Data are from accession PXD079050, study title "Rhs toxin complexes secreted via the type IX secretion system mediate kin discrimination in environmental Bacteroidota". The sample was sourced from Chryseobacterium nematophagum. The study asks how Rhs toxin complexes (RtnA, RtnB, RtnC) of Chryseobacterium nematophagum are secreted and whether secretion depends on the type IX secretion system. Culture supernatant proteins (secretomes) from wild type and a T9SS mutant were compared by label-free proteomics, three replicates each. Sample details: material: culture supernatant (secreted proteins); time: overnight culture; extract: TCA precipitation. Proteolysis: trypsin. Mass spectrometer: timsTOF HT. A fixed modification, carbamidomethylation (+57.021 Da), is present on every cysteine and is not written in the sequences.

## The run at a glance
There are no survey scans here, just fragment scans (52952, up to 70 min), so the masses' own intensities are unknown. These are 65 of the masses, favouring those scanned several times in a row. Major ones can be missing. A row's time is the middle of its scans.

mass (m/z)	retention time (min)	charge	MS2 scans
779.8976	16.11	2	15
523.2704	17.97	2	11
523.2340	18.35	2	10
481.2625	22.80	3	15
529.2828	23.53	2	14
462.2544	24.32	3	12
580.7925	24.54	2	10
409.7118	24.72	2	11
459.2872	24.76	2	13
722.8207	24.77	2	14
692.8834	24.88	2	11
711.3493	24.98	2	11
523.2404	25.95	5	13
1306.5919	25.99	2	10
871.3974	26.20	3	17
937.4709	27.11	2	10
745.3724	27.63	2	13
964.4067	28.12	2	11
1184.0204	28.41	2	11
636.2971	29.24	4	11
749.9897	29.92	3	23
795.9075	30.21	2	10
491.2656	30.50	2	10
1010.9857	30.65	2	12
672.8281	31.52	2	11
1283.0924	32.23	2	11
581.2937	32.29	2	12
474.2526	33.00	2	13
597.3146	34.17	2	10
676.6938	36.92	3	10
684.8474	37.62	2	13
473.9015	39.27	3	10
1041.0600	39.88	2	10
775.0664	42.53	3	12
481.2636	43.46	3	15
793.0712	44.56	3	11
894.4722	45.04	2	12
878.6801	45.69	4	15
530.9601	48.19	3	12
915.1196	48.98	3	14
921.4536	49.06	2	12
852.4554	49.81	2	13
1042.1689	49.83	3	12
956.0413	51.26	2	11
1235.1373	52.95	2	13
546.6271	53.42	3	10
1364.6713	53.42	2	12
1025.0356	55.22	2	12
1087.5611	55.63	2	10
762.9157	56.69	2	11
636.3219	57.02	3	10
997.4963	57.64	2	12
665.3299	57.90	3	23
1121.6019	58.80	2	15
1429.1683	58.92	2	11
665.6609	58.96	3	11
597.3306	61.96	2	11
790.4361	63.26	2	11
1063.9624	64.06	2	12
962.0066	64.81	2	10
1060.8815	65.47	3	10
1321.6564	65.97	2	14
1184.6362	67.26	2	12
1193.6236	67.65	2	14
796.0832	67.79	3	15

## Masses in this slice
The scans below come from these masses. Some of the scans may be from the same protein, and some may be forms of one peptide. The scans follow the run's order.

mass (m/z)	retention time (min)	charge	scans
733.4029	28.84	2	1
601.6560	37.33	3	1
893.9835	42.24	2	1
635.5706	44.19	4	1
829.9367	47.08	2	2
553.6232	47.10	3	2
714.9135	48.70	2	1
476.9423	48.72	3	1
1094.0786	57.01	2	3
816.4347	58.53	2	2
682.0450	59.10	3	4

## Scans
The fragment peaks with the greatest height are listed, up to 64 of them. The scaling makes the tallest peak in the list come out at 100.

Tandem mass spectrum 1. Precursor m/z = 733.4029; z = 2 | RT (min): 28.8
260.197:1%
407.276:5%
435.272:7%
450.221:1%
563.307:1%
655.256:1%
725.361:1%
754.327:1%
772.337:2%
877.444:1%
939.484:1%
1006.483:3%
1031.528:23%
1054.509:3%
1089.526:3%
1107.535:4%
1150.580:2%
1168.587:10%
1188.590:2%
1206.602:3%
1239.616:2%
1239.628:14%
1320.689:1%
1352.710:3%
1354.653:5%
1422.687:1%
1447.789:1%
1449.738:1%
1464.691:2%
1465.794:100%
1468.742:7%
Ions assigned: 260.197 is y2+, 407.276 is a4+, 435.272 is b4+, 877.444 is b8+, 1006.483 is b9+, 1031.528 is y9+, 1089.526 is b10-H2O+, 1107.535 is b10+, 1150.580 is y10-H2O+, 1168.587 is y10+, 1188.590 is b11-H2O+, 1206.602 is b11+, 1239.616 is y11+, 1352.710 is y12+, 1465.794 is precursor+
Sequences that fit:
1. LIAHPESEETVLK [very strong]
Apparently also in the isolation window: IDGKDYNVLTSDK (2+), giving 450.221 is y4+, 563.307 is y5+, 939.484 is y8+, 1054.509 is y9+, 1239.628 is y11+, 1354.653 is y12+

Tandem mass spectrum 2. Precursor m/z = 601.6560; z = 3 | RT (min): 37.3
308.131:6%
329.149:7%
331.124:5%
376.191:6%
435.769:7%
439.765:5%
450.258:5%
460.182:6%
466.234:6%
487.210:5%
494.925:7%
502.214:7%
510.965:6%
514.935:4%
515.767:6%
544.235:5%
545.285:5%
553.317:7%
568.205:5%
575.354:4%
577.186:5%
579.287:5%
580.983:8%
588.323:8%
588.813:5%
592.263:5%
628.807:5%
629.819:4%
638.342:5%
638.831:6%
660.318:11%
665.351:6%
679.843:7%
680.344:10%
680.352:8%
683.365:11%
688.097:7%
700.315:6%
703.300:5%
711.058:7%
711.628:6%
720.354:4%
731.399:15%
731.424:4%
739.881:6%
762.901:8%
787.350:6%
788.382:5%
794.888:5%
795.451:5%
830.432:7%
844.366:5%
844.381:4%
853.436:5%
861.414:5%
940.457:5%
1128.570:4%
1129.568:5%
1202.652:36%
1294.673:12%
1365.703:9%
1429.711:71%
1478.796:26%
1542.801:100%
Ions assigned: 450.258 is y3+, 514.935 is y13+++, 579.287 is y4+, 679.843 is y11++, 680.344 is y11++ iso1, 762.901 is y13-H2O++, 1128.570 is y9+, 1129.568 is y9+ iso1, 1294.673 is y11-CH4SO+, 1429.711 is y12+, 1478.796 is y13-CH4SO+, 1542.801 is y13+
Sequences that fit:
1. FIIATEEGILHEM(ox)RK [strong]

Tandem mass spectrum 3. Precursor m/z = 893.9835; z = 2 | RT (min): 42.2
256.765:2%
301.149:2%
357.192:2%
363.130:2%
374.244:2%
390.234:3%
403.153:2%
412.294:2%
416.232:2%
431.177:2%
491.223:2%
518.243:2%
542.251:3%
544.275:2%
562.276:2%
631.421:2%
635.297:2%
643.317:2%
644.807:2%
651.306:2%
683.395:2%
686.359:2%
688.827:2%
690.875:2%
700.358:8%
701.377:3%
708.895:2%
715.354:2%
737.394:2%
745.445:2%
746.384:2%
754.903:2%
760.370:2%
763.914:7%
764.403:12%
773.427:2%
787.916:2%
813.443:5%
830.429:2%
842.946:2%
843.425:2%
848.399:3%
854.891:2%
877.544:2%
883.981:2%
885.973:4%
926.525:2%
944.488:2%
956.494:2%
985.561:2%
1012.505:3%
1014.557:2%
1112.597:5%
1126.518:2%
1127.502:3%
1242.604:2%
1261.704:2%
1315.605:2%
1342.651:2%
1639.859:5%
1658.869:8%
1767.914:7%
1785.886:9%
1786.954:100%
Ions assigned: 374.244 is b3+, 700.358 is y5+, 754.903 is y13-H2O++, 763.914 is y13++, 813.443 is y6+, 843.425 is b8-H2O+, 926.525 is y7+, 956.494 is b9-H2O+, 1112.597 is y9+, 1639.859 is y14+, 1786.954 is precursor+
Sequences that fit:
1. FIIATEEGILHEMRK [strong]

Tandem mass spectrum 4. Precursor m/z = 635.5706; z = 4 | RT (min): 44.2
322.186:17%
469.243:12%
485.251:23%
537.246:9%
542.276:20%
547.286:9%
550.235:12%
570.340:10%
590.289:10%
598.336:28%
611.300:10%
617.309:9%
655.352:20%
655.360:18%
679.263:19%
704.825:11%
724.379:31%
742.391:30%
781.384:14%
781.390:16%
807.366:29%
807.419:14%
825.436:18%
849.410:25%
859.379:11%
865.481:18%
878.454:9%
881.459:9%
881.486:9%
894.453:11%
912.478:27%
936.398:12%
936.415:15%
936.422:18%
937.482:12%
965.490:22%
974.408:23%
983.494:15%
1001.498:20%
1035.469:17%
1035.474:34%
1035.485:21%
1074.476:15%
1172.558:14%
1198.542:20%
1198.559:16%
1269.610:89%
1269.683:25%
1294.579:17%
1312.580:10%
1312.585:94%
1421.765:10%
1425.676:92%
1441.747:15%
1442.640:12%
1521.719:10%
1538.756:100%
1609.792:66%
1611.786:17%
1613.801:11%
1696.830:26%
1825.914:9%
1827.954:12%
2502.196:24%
Ions assigned: 322.186 is b3+, 485.251 is b4+, 550.235 is y4+, 570.340 is a5+, 598.336 is b5+, 655.360 is b6+, 679.263 is y5+, 704.825 is y11-NH3++, 724.379 is b7-H2O+, 742.391 is b7+, 807.366 is y6+, 825.436 is b8-H2O+, 936.415 is y7+, 983.494 is b10-H2O+, 1001.498 is b10+, 1035.474 is y8+, 1198.542 is y9+, 1294.579 is y10-H2O+, 1312.585 is y10+, 1425.676 is y11+, 1521.719 is y12-NH3+, 1538.756 is y12+, 1609.792 is y13+, 1696.830 is y14+
Sequences that fit:
1. LAHYIGSTSALLNYVEKEDCQK [very strong]

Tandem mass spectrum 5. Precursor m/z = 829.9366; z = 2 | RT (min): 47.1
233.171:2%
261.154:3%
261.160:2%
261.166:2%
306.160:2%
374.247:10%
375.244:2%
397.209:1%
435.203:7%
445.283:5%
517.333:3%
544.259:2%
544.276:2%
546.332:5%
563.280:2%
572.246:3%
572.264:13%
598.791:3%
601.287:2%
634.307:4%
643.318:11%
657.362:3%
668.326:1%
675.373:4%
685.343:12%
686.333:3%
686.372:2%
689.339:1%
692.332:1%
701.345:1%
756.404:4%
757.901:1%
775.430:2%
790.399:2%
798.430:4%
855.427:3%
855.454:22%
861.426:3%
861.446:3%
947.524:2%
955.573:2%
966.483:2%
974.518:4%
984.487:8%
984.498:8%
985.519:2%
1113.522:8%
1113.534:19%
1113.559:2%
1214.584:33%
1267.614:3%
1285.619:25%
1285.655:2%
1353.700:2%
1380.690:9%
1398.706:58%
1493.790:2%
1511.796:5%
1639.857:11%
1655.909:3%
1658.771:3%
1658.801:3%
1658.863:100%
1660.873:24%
Against scan 3, the neutral mass is about 128.09 Da lighter. The peaks in common include scan 3's b3+. Shifted by that mass: scan 3's y5+ to 572.264 (y4+ here), y6+ to 685.343 (y5+ here), y7+ to 798.430 (y6+ here), y9+ to 984.498 (y8+ here), y14+ to 1511.796 (y13+ here).
Ions assigned: 261.160 is b2+, 306.160 is y2+, 374.247 is b3+, 435.203 is y3+, 445.283 is b4+, 546.332 is b5+, 572.264 is y4+, 598.791 is y10-H2O++, 634.307 is y11-H2O++, 643.318 is y11++, 657.362 is b6-H2O+, 668.326 is y5-NH3+, 675.373 is b6+, 685.343 is y5+, 756.404 is y13++, 798.430 is y6+, 855.454 is y7+, 861.426 is b8+, 966.483 is y8-H2O+, 974.518 is b9+, 984.498 is y8+, 1113.534 is y9+, 1214.584 is y10+, 1267.614 is y11-H2O+, 1285.619 is y11+, 1353.700 is b12+, 1380.690 is y12-H2O+, 1398.706 is y12+, 1493.790 is y13-H2O+, 1511.796 is y13+, 1658.863 is precursor+
Sequences that fit:
1. FIIATEEGILHEMR [very strong]

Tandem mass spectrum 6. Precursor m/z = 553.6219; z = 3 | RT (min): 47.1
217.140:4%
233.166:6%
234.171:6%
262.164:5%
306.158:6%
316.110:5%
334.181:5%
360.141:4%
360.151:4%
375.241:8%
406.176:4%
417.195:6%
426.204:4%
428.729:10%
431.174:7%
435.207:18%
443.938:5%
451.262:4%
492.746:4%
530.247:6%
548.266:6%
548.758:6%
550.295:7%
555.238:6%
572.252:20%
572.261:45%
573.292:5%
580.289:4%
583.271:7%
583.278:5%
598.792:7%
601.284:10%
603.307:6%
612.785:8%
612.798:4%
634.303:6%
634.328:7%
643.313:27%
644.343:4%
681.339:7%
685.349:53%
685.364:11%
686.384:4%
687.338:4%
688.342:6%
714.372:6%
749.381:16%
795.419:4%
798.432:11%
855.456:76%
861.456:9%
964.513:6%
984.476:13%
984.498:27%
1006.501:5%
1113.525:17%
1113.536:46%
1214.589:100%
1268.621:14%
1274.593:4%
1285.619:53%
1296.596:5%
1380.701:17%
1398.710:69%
Same neutral mass as scan 5, at another charge and at about the same time. The peaks in common include that scan's y6+, y7+, y8+, y9+, y10+, y11+, y11++ and y12+.
Ions assigned: 233.166 is a2+, 306.158 is y2+, 360.141 is internal-TEE, 417.195 is y3-H2O+, 435.207 is y3+, 492.746 is y8++, 548.266 is y9-H2O++, 548.758 is y9-NH3++, 555.238 is y4-NH3+, 572.261 is y4+, 598.792 is y10-H2O++, 634.303 is y11-H2O++, 643.313 is y11++, 685.349 is y5+, 798.432 is y6+, 855.456 is y7+, 984.498 is y8+, 1113.536 is y9+, 1214.589 is y10+, 1285.619 is y11+, 1380.701 is y12-H2O+, 1398.710 is y12+
Sequences that fit:
1. FIIATEEGILHEMR [very strong]

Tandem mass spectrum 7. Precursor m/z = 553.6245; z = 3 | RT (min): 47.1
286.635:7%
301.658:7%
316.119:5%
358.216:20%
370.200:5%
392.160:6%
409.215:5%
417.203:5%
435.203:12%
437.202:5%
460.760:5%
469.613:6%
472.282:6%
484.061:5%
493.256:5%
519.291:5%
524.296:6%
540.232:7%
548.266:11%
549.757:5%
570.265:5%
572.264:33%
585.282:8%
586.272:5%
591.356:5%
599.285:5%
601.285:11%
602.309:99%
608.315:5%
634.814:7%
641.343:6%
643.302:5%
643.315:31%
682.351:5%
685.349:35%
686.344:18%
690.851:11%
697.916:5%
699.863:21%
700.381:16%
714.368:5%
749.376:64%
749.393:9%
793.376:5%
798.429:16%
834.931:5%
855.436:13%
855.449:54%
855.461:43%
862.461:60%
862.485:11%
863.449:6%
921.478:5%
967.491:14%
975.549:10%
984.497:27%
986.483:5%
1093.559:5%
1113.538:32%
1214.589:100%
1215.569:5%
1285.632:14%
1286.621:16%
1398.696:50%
Same neutral mass as scan 5, in a different charge state and at about the same time. The peaks in common include that scan's y6+, y7+, y8+, y9+, y10+, y11+, y11++ and y12+.
Ions assigned: 286.635 is y4++, 435.203 is y3+, 548.266 is y9-H2O++, 572.264 is y4+, 599.285 is y10-NH3++, 643.315 is y11++, 685.349 is y5+, 690.851 is y12-H2O++, 699.863 is y12++, 798.429 is y6+, 855.449 is y7+, 984.497 is y8+, 1113.538 is y9+, 1214.589 is y10+, 1285.632 is y11+, 1398.696 is y12+
Sequences that fit:
1. FIIATEEGILHEMR [very strong]
Apparently also in the isolation window: MIIFPAAGMR (2+), giving 358.216 is b3+, 602.309 is y6+, 749.376 is y7+, 862.461 is y8+, 975.549 is y9+

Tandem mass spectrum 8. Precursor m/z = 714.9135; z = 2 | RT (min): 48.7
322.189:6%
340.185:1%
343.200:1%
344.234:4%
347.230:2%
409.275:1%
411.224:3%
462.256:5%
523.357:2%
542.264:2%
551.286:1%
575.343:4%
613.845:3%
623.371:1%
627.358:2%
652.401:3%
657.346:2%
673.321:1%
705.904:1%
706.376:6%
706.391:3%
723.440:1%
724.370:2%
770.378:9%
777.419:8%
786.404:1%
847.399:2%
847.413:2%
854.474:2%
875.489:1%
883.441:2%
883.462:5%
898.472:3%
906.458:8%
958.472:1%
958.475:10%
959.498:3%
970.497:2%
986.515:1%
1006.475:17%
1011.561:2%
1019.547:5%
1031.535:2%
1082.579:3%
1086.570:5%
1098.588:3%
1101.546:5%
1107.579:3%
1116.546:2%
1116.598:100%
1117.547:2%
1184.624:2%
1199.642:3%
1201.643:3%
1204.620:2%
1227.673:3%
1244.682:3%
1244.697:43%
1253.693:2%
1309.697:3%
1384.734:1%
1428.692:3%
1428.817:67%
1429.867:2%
Ions assigned: 340.185 is internal-PIE, 347.230 is y3+, 411.224 is internal-PIEA, 462.256 is y4+, 523.357 is b5+, 542.264 is internal-PIEAM, 575.343 is y5+, 613.845 is y11-H2O++, 652.401 is b6+, 705.904 is precursor-H2O++, 706.376 is y6+, 706.391 is precursor-NH3++, 723.440 is b7+, 777.419 is y7+, 854.474 is b8+, 906.458 is y8+, 1019.547 is y9+, 1082.579 is b10+, 1098.588 is y10-H2O+, 1116.598 is y10+, 1227.673 is y11-NH3+, 1244.697 is y11+, 1428.817 is precursor+
Sequences that fit:
1. ALKPIEAMLDLSK [very strong]

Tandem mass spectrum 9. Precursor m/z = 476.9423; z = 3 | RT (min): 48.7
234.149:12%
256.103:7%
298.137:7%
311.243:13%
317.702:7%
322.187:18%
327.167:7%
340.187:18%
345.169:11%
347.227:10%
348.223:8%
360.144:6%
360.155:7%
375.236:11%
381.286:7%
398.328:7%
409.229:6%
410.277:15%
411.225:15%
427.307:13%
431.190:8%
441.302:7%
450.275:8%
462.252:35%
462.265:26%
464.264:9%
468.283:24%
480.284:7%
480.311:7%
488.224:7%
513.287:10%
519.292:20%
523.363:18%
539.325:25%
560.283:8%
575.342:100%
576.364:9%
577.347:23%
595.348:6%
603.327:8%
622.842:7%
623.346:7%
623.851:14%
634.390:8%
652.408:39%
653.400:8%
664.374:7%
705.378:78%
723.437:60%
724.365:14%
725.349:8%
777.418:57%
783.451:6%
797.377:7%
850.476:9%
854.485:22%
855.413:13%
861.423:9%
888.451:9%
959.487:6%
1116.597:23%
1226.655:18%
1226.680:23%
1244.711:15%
The same neutral mass as scan 8, at another charge and at about the same time. Shared peaks include that scan's b7+, b8+, y3+, y4+, y5+, y7+, y10+ and y11+.
Ions assigned: 234.149 is y2+, 317.702 is b6-H2O++, 340.187 is internal-PIE, 347.227 is y3+, 410.277 is b4+, 411.225 is internal-PIEA, 462.252 is y4+, 468.283 is internal-KPIE, 523.363 is b5+, 575.342 is y5+, 622.842 is y11++, 623.346 is y11++ iso1, 634.390 is b6-H2O+, 652.408 is b6+, 723.437 is b7+, 777.418 is y7+, 854.485 is b8+, 888.451 is y8-H2O+, 1116.597 is y10+, 1226.680 is y11-H2O+, 1244.711 is y11+
Sequences that fit:
1. ALKPIEAMLDLSK [very strong]

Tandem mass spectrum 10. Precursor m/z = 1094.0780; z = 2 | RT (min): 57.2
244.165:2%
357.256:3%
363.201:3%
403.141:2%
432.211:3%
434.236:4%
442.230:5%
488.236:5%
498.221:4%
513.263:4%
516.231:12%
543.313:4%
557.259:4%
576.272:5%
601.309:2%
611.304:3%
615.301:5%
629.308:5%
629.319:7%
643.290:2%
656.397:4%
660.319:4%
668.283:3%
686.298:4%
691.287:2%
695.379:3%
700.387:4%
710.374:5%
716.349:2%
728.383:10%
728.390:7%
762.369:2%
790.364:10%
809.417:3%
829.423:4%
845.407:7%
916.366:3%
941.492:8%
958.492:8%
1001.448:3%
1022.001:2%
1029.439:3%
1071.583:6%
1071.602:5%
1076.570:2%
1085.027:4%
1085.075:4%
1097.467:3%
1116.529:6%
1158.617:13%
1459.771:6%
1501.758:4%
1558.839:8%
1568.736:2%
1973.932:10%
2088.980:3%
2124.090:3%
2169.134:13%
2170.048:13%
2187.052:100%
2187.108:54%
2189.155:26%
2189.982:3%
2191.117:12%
Ions assigned: 244.165 is y2+, 357.256 is y3+, 403.141 is b4+, 488.236 is a5+, 498.221 is b5-H2O+, 516.231 is b5+, 543.313 is y5+, 611.304 is b6-H2O+, 629.319 is b6+, 656.397 is y6+, 700.387 is a7+, 710.374 is b7-H2O+, 728.383 is b7+, 829.423 is b8+, 1085.075 is precursor-H2O++, 1459.771 is y14+, 1558.839 is y15+
Sequences that fit:
1. AESDIIVTSSNAETIIDALPK [strong]

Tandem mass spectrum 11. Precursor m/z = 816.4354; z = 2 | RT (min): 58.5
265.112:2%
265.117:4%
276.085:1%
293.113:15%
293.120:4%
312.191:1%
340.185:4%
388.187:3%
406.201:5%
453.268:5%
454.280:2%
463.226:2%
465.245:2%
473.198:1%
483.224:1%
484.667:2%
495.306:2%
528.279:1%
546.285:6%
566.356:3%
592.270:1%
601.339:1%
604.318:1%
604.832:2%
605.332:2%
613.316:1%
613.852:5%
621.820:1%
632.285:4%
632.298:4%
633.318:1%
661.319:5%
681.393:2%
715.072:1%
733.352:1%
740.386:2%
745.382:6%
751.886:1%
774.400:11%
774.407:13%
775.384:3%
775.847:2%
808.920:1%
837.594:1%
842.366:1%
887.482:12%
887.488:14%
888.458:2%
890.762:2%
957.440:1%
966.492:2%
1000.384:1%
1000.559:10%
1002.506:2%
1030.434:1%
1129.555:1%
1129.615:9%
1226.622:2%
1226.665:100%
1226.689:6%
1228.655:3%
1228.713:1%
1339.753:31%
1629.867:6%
Ions assigned: 265.117 is a2+, 293.113 is b2+, 340.185 is internal-ELP, 388.187 is b3-H2O+, 406.201 is b3+, 528.279 is y4-H2O+, 546.285 is y4+, 566.356 is internal-PEILI, 604.832 is y10-H2O++, 605.332 is y10-NH3++, 632.298 is b5+, 661.319 is y5+, 745.382 is b6+, 774.400 is y6+, 887.482 is y7+, 1000.559 is y8+, 1129.615 is y9+, 1226.665 is y10+, 1339.753 is y11+
Sequences that fit:
1. YELPEILIDEELR [very strong]

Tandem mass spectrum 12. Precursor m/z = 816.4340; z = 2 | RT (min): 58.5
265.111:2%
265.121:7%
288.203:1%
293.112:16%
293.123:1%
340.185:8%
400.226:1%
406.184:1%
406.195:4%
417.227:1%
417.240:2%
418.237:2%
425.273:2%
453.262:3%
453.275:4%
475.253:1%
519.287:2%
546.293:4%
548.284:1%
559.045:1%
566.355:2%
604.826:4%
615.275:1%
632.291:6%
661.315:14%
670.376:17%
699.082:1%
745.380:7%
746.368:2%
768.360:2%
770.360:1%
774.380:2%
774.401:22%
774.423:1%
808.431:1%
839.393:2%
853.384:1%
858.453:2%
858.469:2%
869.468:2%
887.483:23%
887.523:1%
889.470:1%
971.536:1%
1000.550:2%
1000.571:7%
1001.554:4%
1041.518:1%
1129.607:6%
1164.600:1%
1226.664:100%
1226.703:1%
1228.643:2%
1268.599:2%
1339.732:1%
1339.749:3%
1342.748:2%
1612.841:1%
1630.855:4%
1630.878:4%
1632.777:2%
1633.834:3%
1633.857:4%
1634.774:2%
Same precursor as scan 11 and at about the same time. The peaks in common include that scan's y4+, y5+, y6+, y7+, y8+, y9+, y10+ and y11+.
Ions assigned: 265.121 is a2+, 288.203 is y2+, 293.112 is b2+, 340.185 is internal-ELP, 400.226 is y3-NH3+, 406.195 is b3+, 417.240 is y3+, 546.293 is y4+, 566.355 is internal-PEILI, 604.826 is y10-H2O++, 632.291 is b5+, 661.315 is y5+, 670.376 is y11++, 745.380 is b6+, 774.401 is y6+, 858.453 is b7+, 869.468 is y7-H2O+, 887.483 is y7+, 971.536 is b8+, 1000.571 is y8+, 1129.607 is y9+, 1226.664 is y10+, 1339.749 is y11+
Sequences that fit:
1. YELPEILIDEELR [very strong]

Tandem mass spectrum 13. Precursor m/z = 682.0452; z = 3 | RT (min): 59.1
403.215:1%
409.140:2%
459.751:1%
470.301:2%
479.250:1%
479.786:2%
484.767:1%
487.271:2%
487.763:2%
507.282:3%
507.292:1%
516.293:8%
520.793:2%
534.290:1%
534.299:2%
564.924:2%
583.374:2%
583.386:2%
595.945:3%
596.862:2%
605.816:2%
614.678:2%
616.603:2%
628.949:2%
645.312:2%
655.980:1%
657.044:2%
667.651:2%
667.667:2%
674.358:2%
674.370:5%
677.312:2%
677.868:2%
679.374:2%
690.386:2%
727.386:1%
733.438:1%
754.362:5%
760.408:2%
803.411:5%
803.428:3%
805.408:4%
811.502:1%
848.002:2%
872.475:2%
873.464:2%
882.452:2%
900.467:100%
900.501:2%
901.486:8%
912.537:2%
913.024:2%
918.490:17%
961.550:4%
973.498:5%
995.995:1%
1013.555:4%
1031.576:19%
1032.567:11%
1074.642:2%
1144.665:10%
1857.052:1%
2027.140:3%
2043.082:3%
Ions assigned: 403.215 is b7++, 459.751 is b8++, 470.301 is y4-H2O+, 507.282 is y9++, 507.292 is b9-H2O++, 516.293 is b9++, 674.370 is y6+, 677.868 is y12++, 690.386 is b6+, 803.411 is y7+, 805.408 is b7+, 882.452 is y8-H2O+, 900.467 is y8+, 912.537 is y16++, 918.490 is b8+, 1013.555 is y9+, 1031.576 is b9+, 1144.665 is b10+
Sequences that fit:
1. GYLDIKDLIIPEGEELVK [strong]

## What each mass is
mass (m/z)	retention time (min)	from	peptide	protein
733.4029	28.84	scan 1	LIAHPESEETVLK	nadA
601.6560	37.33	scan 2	FIIATEEGILHEM(ox)RK	nadA
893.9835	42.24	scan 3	FIIATEEGILHEMRK	nadA
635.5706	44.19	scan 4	LAHYIGSTSALLNYVEKEDCQK	nadA
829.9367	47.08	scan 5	FIIATEEGILHEMR	nadA
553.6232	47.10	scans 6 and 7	FIIATEEGILHEMR	nadA
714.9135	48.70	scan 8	ALKPIEAMLDLSK	nadA
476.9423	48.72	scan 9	ALKPIEAMLDLSK	nadA
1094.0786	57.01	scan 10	AESDIIVTSSNAETIIDALPK	nadA
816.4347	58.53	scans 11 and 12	YELPEILIDEELR	nadA
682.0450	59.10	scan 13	GYLDIKDLIIPEGEELVK	nadA

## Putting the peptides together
- Scans 1, 2, 3, 4, 5, 6, 7, 8, 9, 10, 11, 12 and 13: 8 peptides of Quinolinate synthase (nadA, A0A3M7L5C0). These scans cover residues 17-34, 147-167, 221-270, 309-321 and 324-336 of its 339 residues.